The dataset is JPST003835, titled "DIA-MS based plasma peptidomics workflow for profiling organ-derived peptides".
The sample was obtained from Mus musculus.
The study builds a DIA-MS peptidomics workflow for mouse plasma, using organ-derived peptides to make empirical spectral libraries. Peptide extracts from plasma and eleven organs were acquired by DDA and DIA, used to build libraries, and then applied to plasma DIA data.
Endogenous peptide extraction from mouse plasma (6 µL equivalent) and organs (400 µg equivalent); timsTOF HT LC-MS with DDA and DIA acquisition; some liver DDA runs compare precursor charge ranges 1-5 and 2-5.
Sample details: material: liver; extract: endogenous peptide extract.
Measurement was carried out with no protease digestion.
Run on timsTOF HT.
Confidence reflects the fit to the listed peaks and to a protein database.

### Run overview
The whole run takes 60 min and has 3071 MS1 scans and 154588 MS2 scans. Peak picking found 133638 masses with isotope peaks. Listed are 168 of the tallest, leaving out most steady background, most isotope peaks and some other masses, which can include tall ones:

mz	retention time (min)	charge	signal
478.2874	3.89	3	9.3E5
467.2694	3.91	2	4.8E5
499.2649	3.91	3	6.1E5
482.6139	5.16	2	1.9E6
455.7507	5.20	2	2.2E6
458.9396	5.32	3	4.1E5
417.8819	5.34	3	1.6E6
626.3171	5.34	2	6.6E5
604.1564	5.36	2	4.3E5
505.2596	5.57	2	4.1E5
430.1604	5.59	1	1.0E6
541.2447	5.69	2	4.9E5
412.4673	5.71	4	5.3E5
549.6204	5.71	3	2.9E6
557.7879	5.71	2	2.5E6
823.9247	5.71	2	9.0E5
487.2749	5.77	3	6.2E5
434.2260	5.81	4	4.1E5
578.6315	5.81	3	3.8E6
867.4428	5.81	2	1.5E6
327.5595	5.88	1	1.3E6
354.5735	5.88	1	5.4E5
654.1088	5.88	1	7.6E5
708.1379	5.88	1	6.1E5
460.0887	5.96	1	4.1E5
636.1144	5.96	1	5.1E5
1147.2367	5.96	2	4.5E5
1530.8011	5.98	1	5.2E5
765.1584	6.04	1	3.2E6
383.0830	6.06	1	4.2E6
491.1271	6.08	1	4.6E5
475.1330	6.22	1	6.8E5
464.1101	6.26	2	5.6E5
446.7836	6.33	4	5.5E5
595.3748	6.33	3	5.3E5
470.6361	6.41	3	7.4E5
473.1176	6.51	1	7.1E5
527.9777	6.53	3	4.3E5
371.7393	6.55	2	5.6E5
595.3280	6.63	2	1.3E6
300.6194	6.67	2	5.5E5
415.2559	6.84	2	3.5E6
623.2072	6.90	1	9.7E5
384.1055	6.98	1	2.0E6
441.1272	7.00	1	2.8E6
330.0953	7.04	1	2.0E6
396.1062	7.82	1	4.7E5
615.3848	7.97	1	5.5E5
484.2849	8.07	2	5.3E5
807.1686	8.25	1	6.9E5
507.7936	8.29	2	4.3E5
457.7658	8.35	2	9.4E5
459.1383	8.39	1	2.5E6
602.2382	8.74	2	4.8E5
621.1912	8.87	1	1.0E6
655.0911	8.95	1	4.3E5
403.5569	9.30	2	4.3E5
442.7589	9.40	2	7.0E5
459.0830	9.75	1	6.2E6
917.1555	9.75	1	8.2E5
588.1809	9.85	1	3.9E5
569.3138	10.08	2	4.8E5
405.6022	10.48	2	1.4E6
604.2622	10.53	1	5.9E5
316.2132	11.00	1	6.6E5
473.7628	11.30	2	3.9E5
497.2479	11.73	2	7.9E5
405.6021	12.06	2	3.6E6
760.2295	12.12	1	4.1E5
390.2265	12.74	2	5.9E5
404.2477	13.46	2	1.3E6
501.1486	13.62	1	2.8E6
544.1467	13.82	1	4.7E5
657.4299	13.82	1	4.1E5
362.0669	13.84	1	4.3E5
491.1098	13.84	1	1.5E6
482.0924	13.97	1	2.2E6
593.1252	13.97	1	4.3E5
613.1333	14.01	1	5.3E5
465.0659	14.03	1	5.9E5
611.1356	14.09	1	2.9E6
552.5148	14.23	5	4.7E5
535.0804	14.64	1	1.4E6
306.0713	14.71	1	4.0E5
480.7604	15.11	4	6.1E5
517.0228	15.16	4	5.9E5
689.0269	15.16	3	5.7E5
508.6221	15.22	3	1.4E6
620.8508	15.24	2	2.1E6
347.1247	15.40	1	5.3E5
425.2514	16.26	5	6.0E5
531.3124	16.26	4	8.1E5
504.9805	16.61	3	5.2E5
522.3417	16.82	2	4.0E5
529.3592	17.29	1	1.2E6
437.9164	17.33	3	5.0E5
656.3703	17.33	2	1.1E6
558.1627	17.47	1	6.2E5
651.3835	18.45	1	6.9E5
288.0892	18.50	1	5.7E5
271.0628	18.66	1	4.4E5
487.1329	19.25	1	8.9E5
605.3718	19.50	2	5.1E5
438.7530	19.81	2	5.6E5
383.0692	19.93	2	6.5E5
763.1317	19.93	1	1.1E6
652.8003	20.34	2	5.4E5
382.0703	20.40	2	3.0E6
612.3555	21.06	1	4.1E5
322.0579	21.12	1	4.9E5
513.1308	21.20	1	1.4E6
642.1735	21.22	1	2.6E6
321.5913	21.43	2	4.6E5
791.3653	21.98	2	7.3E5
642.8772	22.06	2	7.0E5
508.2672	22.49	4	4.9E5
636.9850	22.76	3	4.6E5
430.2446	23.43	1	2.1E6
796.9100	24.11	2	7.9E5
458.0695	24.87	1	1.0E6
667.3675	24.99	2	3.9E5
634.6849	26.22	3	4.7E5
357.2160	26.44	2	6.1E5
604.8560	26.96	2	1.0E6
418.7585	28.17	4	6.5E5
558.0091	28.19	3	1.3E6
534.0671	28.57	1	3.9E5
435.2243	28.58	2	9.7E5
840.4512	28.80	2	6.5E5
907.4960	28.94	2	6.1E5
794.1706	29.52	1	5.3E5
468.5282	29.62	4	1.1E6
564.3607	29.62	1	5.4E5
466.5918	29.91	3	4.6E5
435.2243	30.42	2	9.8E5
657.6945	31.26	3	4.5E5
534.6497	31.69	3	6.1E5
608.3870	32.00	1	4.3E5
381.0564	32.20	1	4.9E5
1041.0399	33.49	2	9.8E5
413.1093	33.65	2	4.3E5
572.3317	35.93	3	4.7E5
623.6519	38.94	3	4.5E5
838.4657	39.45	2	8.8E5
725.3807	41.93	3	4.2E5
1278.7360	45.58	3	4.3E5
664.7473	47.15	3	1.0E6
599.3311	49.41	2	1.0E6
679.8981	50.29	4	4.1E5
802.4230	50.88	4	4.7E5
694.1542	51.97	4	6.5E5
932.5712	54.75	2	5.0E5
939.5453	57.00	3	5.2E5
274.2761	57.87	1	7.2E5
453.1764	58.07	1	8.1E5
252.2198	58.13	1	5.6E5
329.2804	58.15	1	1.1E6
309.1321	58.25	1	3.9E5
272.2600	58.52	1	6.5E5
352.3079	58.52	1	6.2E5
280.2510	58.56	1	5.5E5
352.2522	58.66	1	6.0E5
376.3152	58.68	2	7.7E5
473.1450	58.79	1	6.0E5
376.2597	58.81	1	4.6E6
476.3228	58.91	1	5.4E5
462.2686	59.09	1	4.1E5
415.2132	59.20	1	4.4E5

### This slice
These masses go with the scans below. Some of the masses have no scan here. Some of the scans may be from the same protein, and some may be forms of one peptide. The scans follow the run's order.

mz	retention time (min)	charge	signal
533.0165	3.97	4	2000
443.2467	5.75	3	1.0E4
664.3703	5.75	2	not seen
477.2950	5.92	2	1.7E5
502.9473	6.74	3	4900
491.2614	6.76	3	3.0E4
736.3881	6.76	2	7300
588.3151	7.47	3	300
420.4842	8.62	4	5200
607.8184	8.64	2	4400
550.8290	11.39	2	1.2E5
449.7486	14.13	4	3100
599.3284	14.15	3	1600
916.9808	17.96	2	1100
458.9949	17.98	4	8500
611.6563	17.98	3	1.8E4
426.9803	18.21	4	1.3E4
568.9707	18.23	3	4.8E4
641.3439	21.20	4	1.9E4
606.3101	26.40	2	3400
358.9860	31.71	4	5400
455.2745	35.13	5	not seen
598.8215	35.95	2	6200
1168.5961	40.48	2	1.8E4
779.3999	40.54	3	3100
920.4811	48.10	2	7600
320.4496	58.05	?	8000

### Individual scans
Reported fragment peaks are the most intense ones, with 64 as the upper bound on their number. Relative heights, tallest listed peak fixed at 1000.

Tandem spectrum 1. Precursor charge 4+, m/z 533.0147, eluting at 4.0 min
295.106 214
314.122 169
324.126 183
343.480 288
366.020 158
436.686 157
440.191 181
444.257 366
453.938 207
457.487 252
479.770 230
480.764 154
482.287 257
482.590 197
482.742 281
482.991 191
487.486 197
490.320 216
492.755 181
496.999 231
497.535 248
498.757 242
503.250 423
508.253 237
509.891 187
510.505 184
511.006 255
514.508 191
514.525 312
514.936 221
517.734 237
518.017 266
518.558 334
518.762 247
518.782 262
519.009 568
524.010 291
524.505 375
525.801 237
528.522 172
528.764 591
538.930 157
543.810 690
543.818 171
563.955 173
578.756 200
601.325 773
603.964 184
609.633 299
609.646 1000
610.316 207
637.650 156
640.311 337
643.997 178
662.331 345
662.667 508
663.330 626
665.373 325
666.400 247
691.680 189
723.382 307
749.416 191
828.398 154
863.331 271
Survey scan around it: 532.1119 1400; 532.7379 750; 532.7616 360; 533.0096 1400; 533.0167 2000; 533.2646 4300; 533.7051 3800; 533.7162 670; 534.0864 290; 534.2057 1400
Leading candidate: GSGTHMNDKDKNVRQRNAT
Reliability: 90%
Protein: Basigin (Bsg, P18572)
Peaks accounted for: 601.325: y10^2, 543.810: y9^2, 519.009: y18^4 iso1, 662.667: y17^3 iso1, 662.331: y17^3, 665.373: y11^2, 482.742: y16^4, 518.762: y18^4, 496.999: y17^4, 482.991: y16^4 iso1, 440.191: b5, 563.955: y14^3

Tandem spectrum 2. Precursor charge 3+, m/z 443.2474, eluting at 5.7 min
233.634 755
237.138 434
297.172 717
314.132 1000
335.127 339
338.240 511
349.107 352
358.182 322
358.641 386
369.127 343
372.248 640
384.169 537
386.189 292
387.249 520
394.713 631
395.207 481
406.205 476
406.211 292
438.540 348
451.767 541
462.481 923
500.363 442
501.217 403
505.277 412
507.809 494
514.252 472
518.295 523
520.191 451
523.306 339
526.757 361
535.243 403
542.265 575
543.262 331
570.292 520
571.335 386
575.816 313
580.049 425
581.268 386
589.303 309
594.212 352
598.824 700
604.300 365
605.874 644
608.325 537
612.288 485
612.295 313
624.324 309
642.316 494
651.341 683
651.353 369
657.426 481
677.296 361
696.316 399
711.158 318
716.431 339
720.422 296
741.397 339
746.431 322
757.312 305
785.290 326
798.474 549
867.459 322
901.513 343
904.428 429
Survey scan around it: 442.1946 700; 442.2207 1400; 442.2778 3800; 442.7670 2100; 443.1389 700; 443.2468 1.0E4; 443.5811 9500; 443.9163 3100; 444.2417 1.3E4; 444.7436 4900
Leading candidate: PTDINATDPKKK
Reliability: 90%
Protein: All-trans-retinol dehydrogenase [NAD(+)] ADH4 (Adh4, Q9QYY9)
Peaks accounted for: 314.132: b3, 507.809: y9^2, 500.363: y4, 696.316: b7-NH3, 901.513: y8, 716.431: y6, 612.295: b6

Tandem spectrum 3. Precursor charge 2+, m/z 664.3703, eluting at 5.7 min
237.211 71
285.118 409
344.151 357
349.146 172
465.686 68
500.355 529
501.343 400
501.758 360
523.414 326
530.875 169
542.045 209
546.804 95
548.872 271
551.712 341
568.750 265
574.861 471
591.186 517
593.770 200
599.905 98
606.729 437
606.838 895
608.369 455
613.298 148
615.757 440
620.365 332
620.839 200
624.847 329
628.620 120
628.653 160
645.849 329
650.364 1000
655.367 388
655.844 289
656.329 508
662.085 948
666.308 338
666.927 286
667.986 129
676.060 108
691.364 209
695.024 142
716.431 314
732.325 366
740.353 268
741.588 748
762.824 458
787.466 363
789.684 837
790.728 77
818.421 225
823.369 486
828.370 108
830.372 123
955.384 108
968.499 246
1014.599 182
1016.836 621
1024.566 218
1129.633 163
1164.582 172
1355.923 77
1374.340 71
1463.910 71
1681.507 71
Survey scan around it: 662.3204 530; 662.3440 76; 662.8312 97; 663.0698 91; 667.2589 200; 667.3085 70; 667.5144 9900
Leading candidate: PTDINATDPKKK
Reliability: 90%
Protein: All-trans-retinol dehydrogenase [NAD(+)] ADH4 (Adh4, Q9QYY9)
Peaks accounted for: 606.838: y11-H2O^2, 500.355: y4, 655.367: prec-H2O^2, 787.466: y7, 716.431: y6, 655.844: prec-NH3^2, 1014.599: y9, 1164.582: b11-NH3, 1129.633: y10, 828.370: b8

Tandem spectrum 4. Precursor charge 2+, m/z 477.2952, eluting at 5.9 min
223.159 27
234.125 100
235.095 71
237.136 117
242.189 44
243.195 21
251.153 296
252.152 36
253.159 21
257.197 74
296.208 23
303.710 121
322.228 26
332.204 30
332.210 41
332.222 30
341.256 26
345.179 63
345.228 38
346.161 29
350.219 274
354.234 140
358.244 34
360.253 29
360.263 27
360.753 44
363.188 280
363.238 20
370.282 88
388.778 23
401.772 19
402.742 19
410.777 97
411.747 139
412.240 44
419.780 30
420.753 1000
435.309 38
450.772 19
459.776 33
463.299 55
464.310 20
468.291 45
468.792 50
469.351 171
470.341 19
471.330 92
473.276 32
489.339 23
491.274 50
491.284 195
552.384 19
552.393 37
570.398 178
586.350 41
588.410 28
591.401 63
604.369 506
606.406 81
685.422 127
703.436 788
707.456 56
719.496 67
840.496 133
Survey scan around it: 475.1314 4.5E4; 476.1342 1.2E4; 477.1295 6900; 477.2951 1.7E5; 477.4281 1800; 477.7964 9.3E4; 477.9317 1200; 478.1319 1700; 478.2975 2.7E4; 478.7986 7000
Leading candidate: IHVLKKTD
Reliability: 99%
Protein: Glycine N-methyltransferase (Gnmt, Q9QXF8)
Peaks accounted for: 420.753: y7^2, 703.436: y6, 604.369: y5, 251.153: b2, 363.188: y3, 350.219: b3, 491.284: y4, 469.351: internal VLKK, 411.747: y7-H2O^2, 840.496: y7, 685.422: y6-H2O, 237.136: y4-H2O^2, 410.777: b7^2, 471.330: internal LKKT, 370.282: internal LKK, 257.197: internal KK, 235.095: y2, 719.496: b6, 591.401: b5, 345.179: y3-H2O, 463.299: b4, 468.792: prec-H2O^2 iso1, 468.291: prec-H2O^2, 242.189: internal LK, 412.240: y7-NH3^2, 332.210: b3-H2O, 586.350: y5-H2O, 435.309: a4, 358.244: internal KKT, 473.276: y4-H2O, 346.161: y3-NH3, 360.253: b6^2, 223.159: a2, 341.256: internal VLK, 322.228: a3, 296.208: b5^2, 401.772: b7-H2O^2

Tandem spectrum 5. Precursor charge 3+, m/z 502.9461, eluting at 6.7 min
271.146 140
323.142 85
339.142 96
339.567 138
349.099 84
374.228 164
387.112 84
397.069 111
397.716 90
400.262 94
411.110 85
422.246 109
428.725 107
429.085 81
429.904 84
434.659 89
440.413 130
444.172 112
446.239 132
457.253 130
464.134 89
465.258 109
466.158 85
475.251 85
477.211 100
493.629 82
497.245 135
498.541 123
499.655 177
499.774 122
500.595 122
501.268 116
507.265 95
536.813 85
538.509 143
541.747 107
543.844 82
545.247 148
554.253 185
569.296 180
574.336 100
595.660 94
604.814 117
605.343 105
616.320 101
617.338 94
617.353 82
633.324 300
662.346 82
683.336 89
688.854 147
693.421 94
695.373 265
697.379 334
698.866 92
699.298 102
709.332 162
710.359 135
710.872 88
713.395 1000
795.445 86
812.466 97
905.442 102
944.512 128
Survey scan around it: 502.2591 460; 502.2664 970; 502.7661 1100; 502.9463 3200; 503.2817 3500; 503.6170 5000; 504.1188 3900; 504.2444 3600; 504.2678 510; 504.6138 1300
Leading candidate: IKGAGHMVPTDKPR
Reliability: 99%
Protein: Lysosomal protective protein (Ctsa, P16675)
Peaks accounted for: 713.395: y6, 697.379: y13^2, 633.324: y12^2, 695.373: b7, 569.296: y10^2, 688.854: y13-NH3^2, 446.239: b9^2, 604.814: y11^2, 812.466: y7, 400.262: y3, 397.716: b8^2, 795.445: y7-NH3

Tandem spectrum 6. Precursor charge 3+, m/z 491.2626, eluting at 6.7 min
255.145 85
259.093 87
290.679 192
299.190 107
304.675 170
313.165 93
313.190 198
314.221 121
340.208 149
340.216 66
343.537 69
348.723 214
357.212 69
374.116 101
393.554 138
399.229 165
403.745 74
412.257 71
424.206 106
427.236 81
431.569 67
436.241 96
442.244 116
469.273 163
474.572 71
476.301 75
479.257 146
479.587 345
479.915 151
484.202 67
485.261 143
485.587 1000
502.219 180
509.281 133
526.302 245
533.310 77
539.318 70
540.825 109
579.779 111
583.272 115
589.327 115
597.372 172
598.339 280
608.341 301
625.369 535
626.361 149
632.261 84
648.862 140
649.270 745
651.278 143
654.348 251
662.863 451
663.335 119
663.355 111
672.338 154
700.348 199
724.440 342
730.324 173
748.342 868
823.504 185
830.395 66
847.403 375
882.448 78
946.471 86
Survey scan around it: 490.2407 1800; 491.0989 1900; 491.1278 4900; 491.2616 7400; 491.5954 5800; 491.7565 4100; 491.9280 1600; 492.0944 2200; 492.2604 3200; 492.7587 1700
Leading candidate: KGKPDVVVKEDEE
Reliability: 99%
Protein: Acetyl-CoA acetyltransferase, mitochondrial (Acat1, Q8QZT1)
Peaks accounted for: 485.587: prec-NH3^3, 748.342: y6, 649.270: y5, 625.369: b6, 662.863: b12^2, 847.403: y7, 724.440: b7, 608.341: b6-NH3, 598.339: b11^2, 654.348: b12-NH3^2, 526.302: b5, 313.190: b6^2, 823.504: b8, 502.219: internal KEDE, 730.324: y6-H2O, 597.372: a6, 304.675: b6-NH3^2, 672.338: y12^2, 485.261: prec-H2O^3, 509.281: b5-NH3, 314.221: b3, 663.335: y12-H2O^2, 589.327: b11-H2O^2, 579.779: y10^2, 540.825: b10^2, 424.206: y7^2, 374.116: y3-H2O, 259.093: y2-H2O, 946.471: y8, 255.145: b5-NH3^2, 476.301: b9^2, 403.745: b8-NH3^2, 412.257: b8^2, 357.212: internal VKE

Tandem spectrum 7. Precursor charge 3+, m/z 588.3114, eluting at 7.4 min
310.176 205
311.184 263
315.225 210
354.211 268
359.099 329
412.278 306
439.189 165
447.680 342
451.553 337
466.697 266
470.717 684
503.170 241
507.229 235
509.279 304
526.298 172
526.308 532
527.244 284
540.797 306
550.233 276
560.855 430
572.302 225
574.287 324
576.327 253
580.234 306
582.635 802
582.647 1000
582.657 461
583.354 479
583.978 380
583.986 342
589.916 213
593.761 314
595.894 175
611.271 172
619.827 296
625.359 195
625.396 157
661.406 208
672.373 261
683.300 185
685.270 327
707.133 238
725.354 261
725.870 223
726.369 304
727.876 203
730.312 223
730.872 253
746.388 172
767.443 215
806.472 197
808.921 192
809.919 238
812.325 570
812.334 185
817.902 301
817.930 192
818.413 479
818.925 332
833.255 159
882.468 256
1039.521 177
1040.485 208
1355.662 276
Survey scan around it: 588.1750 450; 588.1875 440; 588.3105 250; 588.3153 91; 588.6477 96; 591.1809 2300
Compared with scan 6, the neutral mass is about 291.15 Da heavier. Recurring here: scan 6's b5 and b6. Moved by the same mass, divided by the ion's charge: scan 6's y10^2 to 725.354 (y12^2 here), y12^2 to 817.930 (y14^2 here).
Leading candidate: KGKPDVVVKEDEEYK
Reliability: 99%
Protein: Acetyl-CoA acetyltransferase, mitochondrial (Acat1, Q8QZT1)
Peaks accounted for: 582.635: prec-NH3^3, 470.717: y7^2, 509.279: b5-NH3, 354.211: b7-NH3^2, 725.354: y12^2, 310.176: y2, 806.472: b8-NH3, 625.359: b6, 808.921: b14^2, 817.930: y14^2, 683.300: y5, 812.334: y6, 526.298: b5

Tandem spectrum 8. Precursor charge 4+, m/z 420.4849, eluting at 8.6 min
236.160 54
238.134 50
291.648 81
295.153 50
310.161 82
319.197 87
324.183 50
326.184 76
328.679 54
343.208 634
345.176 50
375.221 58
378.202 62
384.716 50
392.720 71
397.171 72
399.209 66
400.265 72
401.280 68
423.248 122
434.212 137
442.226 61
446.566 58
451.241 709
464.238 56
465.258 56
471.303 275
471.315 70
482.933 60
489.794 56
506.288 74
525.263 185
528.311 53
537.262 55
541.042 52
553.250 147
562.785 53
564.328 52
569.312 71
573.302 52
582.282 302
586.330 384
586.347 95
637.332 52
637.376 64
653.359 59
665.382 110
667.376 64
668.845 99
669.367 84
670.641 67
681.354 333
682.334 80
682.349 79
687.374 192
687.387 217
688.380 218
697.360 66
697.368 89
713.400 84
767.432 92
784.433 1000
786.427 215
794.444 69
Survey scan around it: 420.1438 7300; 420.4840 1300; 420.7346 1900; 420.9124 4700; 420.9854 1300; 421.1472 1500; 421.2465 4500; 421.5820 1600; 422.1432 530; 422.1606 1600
Leading candidate: TIKGAGHMVPTDKPRA
Reliability: 90%
Protein: Lysosomal protective protein (Ctsa, P16675)
Peaks accounted for: 784.433: y7, 343.208: y3, 586.330: y5, 471.303: y4, 786.427: b15-H2O^2, 687.374: y6, 665.382: b7, 668.845: b13^2, 669.367: y6-H2O, 326.184: y3-NH3, 569.312: y5-NH3, 392.720: y7^2, 637.376: a7, 442.226: internal PTDK, 236.160: y4^2, 528.311: b6, 324.183: b7-H2O^2, 345.176: internal TDK

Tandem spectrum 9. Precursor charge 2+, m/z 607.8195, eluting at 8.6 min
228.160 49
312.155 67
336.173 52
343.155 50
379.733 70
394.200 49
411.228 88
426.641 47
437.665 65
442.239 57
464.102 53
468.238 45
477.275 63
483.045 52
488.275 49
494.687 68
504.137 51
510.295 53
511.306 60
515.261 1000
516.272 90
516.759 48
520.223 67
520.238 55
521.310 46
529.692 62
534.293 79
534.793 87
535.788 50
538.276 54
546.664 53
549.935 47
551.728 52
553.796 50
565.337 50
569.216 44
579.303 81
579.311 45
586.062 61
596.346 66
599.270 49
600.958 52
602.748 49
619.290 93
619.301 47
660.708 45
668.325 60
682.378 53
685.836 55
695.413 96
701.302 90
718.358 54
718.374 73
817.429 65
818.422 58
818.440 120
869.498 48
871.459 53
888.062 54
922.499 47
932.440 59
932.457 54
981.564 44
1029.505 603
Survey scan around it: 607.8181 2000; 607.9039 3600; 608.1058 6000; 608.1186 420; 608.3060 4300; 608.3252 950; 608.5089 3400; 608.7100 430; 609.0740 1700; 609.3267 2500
Leading candidate: GKPDVVVKEDE
Reliability: 99%
Protein: Acetyl-CoA acetyltransferase, mitochondrial (Acat1, Q8QZT1)
Peaks accounted for: 515.261: y9^2, 1029.505: y9, 695.413: b7, 619.290: y5, 534.793: b10^2 iso1, 579.303: y10^2, 534.293: b10^2, 312.155: internal PDV, 520.223: y4, 596.346: b6, 817.429: y7, 932.457: y8, 718.358: y6, 510.295: internal PDVVV, 579.311: b6-NH3

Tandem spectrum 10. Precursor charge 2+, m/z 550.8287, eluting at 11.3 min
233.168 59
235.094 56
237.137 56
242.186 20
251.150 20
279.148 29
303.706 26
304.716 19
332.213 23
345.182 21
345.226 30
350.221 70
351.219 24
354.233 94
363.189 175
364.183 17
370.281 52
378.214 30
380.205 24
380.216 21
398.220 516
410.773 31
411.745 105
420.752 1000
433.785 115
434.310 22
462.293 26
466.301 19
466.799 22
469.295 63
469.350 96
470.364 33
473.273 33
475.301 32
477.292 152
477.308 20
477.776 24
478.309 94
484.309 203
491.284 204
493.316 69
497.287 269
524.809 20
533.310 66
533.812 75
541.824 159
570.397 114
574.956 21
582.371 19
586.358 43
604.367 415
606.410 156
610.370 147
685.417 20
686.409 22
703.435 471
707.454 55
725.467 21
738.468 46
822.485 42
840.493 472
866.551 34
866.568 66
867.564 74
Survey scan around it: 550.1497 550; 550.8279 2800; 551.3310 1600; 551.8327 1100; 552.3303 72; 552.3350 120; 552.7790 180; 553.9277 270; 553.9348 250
Against scan 4, this peptide measures about 147.07 Da heavier. The peaks in common include that scan's y2, y3, y4, y5, y6, y7 and y7^2. Shifted by that mass: that scan's b2 to 398.220 (b3 here), b3 to 497.287 (b4 here), b4 to 610.370 (b5 here), b5 to 738.468 (b6 here), b6 to 866.568 (b7 here).
Leading candidate: FIHVLKKTD
Reliability: 99%
Protein: Glycine N-methyltransferase (Gnmt, Q9QXF8)
Peaks accounted for: 420.752: y7^2, 398.220: b3, 840.493: y7, 703.435: y6, 604.367: y5, 497.287: b4, 491.284: y4, 484.309: b8^2, 363.189: y3, 541.824: prec-H2O^2, 477.292: y8^2, 610.370: b5, 433.785: b7^2, 411.745: y7-H2O^2, 469.350: internal VLKK, 867.564: b7 iso1, 350.221: internal IHV, 866.568: b7, 469.295: a4, 233.168: a2, 235.094: y2, 237.137: y4-H2O^2, 370.281: internal LKK, 738.468: b6, 586.358: y5-H2O, 822.485: y7-H2O, 473.273: y4-H2O, 475.301: b8-H2O^2, 380.205: b3-H2O, 686.409: y6-NH3, 345.182: y3-H2O, 251.150: internal IH, 242.186: internal LK

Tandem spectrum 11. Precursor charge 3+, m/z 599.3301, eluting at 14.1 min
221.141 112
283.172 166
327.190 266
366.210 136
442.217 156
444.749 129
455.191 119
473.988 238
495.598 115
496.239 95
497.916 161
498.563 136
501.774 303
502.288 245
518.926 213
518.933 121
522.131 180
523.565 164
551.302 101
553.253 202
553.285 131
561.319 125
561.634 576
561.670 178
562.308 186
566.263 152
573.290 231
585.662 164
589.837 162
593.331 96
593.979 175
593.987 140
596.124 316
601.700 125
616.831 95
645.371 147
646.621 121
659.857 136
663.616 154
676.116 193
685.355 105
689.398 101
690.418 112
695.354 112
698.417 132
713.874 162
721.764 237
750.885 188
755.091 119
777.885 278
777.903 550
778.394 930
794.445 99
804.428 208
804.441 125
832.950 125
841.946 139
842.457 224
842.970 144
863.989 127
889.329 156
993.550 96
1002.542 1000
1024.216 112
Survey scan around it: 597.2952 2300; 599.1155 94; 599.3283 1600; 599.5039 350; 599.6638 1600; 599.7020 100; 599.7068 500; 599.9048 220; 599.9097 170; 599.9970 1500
Compared with scan 5, the neutral mass is about 289.15 Da heavier. Shifted by that mass, divided by the ion's charge: scan 5's y3 to 689.398 (y6 here), y6 to 1002.542 (y9 here), y10^2 to 713.874 (y13^2 here), y12^2 to 777.903 (y15^2 here), y13^2 to 841.946 (y16^2 here).
Leading candidate: IKGAGHMVPTDKPRAAF
Reliability: 99%
Protein: Lysosomal protective protein (Ctsa, P16675)
Peaks accounted for: 1002.542: y9, 561.634: y16^3, 777.903: y15^2, 501.774: y9^2, 713.874: y13^2, 841.946: y16^2, 561.319: y5, 804.441: y7, 832.950: y16-H2O^2, 518.933: y15^3, 695.354: b7, 685.355: y12^2, 551.302: y10^2, 689.398: y6, 794.445: b8, 593.331: prec-H2O^3, 616.831: y11^2

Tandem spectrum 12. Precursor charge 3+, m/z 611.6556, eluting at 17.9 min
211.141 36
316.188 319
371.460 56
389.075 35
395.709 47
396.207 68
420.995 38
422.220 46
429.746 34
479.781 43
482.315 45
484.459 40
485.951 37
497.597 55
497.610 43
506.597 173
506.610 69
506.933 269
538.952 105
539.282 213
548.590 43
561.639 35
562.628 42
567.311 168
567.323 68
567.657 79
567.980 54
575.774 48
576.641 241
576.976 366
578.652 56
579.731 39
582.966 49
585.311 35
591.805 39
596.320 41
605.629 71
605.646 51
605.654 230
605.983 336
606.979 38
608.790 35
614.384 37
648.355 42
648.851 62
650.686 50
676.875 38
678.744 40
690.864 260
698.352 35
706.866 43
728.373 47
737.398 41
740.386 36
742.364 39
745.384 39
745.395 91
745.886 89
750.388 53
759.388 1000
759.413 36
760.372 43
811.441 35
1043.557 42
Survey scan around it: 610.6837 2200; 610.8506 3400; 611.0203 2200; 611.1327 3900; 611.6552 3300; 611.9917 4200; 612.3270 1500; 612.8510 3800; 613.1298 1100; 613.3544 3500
Leading candidate: QHRRPDLYGSLGHPLS
Reliability: 90%
Protein: Deaminated glutathione amidase (Nit1, Q8VDK1)
Peaks accounted for: 759.388: b13^2, 605.983: prec-NH3^3, 316.188: y3, 690.864: b12^2, 605.654: prec-H2O^3, 750.388: b13-H2O^2, 395.709: b6^2, 1043.557: y10

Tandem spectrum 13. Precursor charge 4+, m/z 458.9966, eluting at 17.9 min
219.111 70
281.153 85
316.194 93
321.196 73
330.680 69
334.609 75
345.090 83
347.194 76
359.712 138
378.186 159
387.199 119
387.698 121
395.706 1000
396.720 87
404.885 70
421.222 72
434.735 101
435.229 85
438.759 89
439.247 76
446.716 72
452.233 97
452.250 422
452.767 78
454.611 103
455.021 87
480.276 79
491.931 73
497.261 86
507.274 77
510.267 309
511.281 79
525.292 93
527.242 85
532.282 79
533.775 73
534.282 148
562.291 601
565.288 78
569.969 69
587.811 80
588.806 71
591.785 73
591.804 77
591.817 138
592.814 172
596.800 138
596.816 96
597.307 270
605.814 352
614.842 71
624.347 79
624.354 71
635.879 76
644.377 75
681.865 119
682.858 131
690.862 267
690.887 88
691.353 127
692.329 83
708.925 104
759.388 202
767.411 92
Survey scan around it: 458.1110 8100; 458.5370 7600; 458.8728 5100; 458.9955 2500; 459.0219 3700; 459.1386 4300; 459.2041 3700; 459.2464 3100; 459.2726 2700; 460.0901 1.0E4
Same neutral mass as scan 12, at another charge and at about the same time. Shared peaks include that scan's b6^2, b12^2 and b13^2.
Leading candidate: QHRRPDLYGSLGHPLS
Reliability: 99%
Protein: Deaminated glutathione amidase (Nit1, Q8VDK1)
Peaks accounted for: 395.706: b6^2, 562.291: b9^2, 452.250: b7^2, 605.814: b10^2, 510.267: y5, 690.862: b12^2, 759.388: b13^2, 596.800: b10-H2O^2, 387.199: b6-NH3^2, 681.865: b12-H2O^2, 525.292: internal RRPD, 767.411: y8, 281.153: b4-NH3^2, 435.229: y4-H2O, 533.775: b8^2

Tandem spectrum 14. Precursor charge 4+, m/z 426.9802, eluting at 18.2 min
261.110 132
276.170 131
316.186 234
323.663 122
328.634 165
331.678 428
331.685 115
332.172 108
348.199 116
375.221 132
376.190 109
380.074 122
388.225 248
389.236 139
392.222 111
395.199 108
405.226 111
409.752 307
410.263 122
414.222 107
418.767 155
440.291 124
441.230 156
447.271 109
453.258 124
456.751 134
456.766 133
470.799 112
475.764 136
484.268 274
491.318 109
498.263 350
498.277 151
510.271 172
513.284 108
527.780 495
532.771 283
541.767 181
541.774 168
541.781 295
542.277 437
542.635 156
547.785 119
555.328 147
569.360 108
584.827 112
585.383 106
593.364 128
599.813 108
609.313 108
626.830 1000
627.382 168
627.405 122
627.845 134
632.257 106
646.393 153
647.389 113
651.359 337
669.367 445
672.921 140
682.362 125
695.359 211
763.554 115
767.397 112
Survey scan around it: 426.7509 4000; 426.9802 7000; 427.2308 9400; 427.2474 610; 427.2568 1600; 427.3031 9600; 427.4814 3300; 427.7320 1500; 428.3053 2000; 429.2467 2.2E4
Against scan 12, this peptide measures about 128.05 Da lighter. Shared peaks include scan 12's y3. Moved by the same mass, divided by the ion's charge: scan 12's b6^2 to 331.678 (b5^2 here), b12^2 to 626.830 (b11^2 here), b13^2 to 695.359 (b12^2 here).
Leading candidate: HRRPDLYGSLGHPLS
Reliability: 99%
Protein: Deaminated glutathione amidase (Nit1, Q8VDK1)
Peaks accounted for: 626.830: b11^2, 331.678: b5^2, 498.263: b8^2, 541.781: b9^2, 532.771: b9-H2O^2, 388.225: b6^2, 316.186: y3, 695.359: b12^2, 510.271: y5, 410.263: internal RRP, 767.397: y8, 405.226: internal LGHP, 513.284: y10-H2O^2

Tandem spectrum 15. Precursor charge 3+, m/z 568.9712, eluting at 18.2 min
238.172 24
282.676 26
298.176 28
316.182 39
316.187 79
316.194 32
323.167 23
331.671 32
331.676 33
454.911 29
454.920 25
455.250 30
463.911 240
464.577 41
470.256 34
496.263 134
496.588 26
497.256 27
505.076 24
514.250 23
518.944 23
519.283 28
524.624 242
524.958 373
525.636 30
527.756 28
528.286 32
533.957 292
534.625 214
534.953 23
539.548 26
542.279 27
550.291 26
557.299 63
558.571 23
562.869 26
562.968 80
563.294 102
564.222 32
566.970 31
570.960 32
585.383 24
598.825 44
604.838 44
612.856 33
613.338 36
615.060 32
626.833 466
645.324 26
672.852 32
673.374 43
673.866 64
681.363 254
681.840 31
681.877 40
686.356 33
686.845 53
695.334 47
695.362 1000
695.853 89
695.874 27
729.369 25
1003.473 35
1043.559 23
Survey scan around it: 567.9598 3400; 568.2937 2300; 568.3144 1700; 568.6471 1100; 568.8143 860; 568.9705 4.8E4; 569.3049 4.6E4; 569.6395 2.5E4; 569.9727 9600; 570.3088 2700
Same neutral mass as scan 14, at another charge and at about the same time. Recurring here: that scan's b5^2, b11^2, b12^2 and y3.
Leading candidate: HRRPDLYGSLGHPLS
Reliability: 60%
Also possible: none of these 40%
Protein: Deaminated glutathione amidase (Nit1, Q8VDK1), if the peptide is right
Peaks accounted for: 695.362: b12^2, 626.833: b11^2, 563.294: prec-NH3^3, 562.968: prec-H2O^3, 316.187: y3, 686.845: b12-NH3^2, 331.676: b5^2, 686.356: b12-H2O^2, 298.176: y3-H2O, 645.324: b5-NH3, 1043.559: y10, 323.167: b5-NH3^2

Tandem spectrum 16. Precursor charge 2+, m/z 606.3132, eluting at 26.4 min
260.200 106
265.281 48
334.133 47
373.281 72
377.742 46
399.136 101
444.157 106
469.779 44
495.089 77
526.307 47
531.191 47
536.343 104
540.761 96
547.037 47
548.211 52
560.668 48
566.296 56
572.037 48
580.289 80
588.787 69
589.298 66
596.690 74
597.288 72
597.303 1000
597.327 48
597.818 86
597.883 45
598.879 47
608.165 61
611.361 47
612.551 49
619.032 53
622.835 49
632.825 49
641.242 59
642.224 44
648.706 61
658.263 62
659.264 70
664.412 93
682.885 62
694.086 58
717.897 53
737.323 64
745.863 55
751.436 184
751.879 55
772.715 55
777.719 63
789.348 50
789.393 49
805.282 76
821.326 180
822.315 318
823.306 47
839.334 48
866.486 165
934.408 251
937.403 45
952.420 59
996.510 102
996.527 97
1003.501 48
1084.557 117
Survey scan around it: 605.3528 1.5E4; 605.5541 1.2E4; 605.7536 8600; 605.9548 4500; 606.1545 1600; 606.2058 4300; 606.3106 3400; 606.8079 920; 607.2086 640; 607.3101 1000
Leading candidate: QSMNSQYLKL
Reliability: 99%
Protein: Lysosomal protective protein (Ctsa, P16675)
Peaks accounted for: 597.303: prec-H2O^2, 822.315: b7-NH3, 934.408: b8-H2O, 751.436: y6, 821.326: b7-H2O, 444.157: b4-NH3, 260.200: y2, 536.343: y4, 996.510: y8, 540.761: b9^2, 664.412: y5, 373.281: y3, 658.263: b6-H2O, 952.420: b8, 548.211: b5, 839.334: b7, 531.191: b5-NH3

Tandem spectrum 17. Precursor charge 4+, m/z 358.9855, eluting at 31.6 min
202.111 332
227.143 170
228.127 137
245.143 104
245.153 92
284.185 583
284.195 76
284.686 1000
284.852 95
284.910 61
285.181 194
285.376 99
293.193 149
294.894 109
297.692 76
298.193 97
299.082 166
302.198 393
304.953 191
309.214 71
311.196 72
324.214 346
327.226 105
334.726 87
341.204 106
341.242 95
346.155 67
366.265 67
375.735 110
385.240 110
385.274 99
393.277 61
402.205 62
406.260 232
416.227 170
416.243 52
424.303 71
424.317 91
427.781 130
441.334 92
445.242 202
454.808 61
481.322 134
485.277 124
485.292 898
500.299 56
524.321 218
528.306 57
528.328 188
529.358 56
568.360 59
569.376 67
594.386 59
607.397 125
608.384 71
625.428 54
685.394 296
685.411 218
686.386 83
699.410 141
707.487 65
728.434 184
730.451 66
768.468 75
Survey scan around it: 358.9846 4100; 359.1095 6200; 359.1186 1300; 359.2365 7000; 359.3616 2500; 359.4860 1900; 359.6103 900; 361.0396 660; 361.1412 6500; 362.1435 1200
Leading candidate: not identified

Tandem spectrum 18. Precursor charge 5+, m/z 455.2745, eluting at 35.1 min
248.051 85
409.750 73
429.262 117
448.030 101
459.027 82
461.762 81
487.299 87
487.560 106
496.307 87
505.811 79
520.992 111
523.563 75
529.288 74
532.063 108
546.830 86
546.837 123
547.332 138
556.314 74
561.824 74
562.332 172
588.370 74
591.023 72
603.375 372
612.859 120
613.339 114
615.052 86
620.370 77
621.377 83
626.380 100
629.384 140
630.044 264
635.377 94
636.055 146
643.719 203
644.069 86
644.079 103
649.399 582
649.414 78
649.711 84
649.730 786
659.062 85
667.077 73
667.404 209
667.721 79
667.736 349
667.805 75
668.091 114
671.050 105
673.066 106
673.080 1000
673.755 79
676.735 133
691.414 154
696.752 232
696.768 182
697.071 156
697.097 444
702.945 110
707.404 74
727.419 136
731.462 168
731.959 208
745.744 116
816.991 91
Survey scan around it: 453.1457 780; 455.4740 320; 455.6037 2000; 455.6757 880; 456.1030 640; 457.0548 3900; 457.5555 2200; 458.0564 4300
Leading candidate: (+42.01)-AAAAASRAVGAKLGLREIRVHL
Reliability: 90%
Protein: NADH dehydrogenase [ubiquinone] 1 alpha subcomplex subunit 2 (Ndufa2, Q9CQ75)
Peaks accounted for: 673.080: y19^3, 649.730: y18^3 iso1, 649.399: y18^3, 603.375: y10^2, 696.752: y20^3, 731.959: y13^2 iso1, 731.462: y13^2, 546.837: y9^2, 520.992: y14^3, 702.945: y12^2

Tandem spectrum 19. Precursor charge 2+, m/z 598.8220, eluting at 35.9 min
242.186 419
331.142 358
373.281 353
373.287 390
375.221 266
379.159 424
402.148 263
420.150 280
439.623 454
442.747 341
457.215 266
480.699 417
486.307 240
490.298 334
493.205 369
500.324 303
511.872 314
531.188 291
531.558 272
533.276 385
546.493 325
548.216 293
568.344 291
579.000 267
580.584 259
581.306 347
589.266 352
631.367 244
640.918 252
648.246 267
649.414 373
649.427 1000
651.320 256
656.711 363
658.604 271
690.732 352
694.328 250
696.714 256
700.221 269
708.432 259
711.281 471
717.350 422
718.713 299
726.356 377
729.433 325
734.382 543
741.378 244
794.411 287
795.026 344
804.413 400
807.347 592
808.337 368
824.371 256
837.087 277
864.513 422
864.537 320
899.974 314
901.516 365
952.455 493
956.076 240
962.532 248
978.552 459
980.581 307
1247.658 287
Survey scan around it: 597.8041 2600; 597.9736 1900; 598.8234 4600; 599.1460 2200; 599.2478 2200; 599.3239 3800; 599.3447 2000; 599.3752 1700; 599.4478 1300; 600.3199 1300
Leading candidate: SMNSQYLKLL
Reliability: 99%
Protein: Lysosomal protective protein (Ctsa, P16675)
Peaks accounted for: 649.427: y5, 807.347: b7-NH3, 952.455: b8, 711.281: b6, 978.552: y8, 379.159: internal SQY, 864.513: y7, 533.276: b9^2, 493.205: internal NSQY, 373.281: y3, 548.216: b5, 531.188: b5-NH3, 420.150: b4, 402.148: b4-H2O, 824.371: b7

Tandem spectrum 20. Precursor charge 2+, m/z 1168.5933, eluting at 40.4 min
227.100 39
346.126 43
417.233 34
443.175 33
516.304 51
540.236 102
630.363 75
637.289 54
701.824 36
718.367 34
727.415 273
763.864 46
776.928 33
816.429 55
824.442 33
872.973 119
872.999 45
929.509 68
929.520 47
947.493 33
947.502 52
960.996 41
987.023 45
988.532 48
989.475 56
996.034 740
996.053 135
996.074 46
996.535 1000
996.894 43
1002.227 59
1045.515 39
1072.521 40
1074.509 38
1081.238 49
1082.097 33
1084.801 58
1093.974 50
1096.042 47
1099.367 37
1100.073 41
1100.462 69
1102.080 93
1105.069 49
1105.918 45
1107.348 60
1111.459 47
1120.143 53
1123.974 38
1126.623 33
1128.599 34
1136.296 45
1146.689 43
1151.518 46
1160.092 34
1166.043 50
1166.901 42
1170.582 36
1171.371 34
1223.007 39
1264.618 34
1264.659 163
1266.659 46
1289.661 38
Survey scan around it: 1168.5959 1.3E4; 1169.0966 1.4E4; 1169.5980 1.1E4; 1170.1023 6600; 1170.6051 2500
Leading candidate: (+42.01)-SSEPPPPPLQPPTHQTSVGLLD
Reliability: 90%
Protein: Calcium-regulated heat stable protein 1 (Carhsp1, Q9CR86)
Peaks accounted for: 996.535: y19^2 iso1, 996.034: y19^2, 1264.659: y12, 540.236: b5, 1102.080: b21^2, 630.363: internal PPPPLQ, 637.289: b6, 947.502: y18^2, 516.304: y5, 1266.659: b12, 987.023: y19-H2O^2, 346.126: b3, 1072.521: b10, 1045.515: b20^2, 1160.092: prec-NH3^2, 417.233: y4, 443.175: b4

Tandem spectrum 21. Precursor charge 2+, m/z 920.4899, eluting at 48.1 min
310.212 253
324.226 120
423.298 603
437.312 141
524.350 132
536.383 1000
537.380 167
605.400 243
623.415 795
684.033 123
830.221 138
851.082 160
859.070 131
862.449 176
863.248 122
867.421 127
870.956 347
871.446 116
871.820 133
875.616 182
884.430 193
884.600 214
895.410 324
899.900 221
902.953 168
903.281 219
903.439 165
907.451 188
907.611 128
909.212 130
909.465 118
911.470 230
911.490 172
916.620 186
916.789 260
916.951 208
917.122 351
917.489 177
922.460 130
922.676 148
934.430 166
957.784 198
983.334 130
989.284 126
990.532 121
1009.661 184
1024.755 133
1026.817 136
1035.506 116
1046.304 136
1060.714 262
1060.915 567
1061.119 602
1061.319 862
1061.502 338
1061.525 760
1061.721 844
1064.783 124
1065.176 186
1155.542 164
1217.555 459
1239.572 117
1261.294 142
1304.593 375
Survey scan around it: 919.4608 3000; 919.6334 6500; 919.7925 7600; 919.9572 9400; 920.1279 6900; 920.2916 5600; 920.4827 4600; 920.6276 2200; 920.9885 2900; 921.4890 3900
Leading candidate: VPLLLSPWSYTTYRGS
Reliability: 90%
Protein: 5-hydroxyisourate hydrolase (Urah, Q9CRB3)
Peaks accounted for: 536.383: b5, 623.415: b6, 423.298: b4, 1217.555: y10, 1304.593: y11, 870.956: y15^2, 310.212: b3, 605.400: b6-H2O, 862.449: y15-NH3^2, 911.490: prec-H2O^2, 934.430: y8, 437.312: internal PLLL, 524.350: internal PLLLS, 324.226: internal PLL

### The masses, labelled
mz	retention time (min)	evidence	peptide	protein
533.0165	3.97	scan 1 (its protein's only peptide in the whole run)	GSGTHMNDKDKNVRQRNAT	Bsg (rests on one peptide)
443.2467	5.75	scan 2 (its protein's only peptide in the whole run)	PTDINATDPKKK	Adh4 (rests on one peptide)
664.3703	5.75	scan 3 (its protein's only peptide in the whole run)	PTDINATDPKKK	Adh4 (rests on one peptide)
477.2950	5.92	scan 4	IHVLKKTD	Gnmt
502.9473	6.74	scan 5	IKGAGHMVPTDKPR	Ctsa
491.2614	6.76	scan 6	KGKPDVVVKEDEE	Acat1
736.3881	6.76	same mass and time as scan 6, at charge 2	KGKPDVVVKEDEE	Acat1
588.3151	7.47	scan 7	KGKPDVVVKEDEEYK	Acat1
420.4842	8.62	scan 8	TIKGAGHMVPTDKPRA	Ctsa
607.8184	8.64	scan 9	GKPDVVVKEDE	Acat1
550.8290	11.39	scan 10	FIHVLKKTD	Gnmt
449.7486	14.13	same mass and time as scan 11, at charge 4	IKGAGHMVPTDKPRAAF	Ctsa
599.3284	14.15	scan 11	IKGAGHMVPTDKPRAAF	Ctsa
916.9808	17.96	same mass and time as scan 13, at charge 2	QHRRPDLYGSLGHPLS	Nit1
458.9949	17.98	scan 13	QHRRPDLYGSLGHPLS	Nit1
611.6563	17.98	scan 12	QHRRPDLYGSLGHPLS	Nit1
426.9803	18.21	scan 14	HRRPDLYGSLGHPLS	Nit1
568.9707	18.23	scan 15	HRRPDLYGSLGHPLS (uncertain)	Nit1, if the peptide is right
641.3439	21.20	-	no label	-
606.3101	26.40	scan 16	QSMNSQYLKL	Ctsa
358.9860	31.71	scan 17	no label	-
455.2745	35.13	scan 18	(+42.01)-AAAAASRAVGAKLGLREIRVHL	Ndufa2
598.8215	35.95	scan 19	SMNSQYLKLL	Ctsa
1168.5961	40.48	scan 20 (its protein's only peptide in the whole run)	(+42.01)-SSEPPPPPLQPPTHQTSVGLLD	Carhsp1 (rests on one peptide)
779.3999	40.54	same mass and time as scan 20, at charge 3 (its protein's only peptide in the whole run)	(+42.01)-SSEPPPPPLQPPTHQTSVGLLD	Carhsp1 (rests on one peptide)
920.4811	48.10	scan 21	VPLLLSPWSYTTYRGS	Urah
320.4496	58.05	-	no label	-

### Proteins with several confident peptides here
- Scans 4 and 10: 2 peptides of Glycine N-methyltransferase (Gnmt, Q9QXF8). These scans cover residues 285-293 of its 293 residues.
- Scans 5, 8, 11, 16 and 19: 5 peptides of Lysosomal protective protein (Ctsa, P16675). These scans cover residues 369-379 and 445-462 of its 474 residues.
- Scans 6, 7 and 9: 3 peptides of Acetyl-CoA acetyltransferase, mitochondrial (Acat1, Q8QZT1). These scans cover residues 240-254 of its 424 residues.
- Scans 12, 13 and 14: 2 peptides of Deaminated glutathione amidase (Nit1, Q8VDK1). These scans cover residues 308-323 of its 323 residues. Scan 15 may belong here too.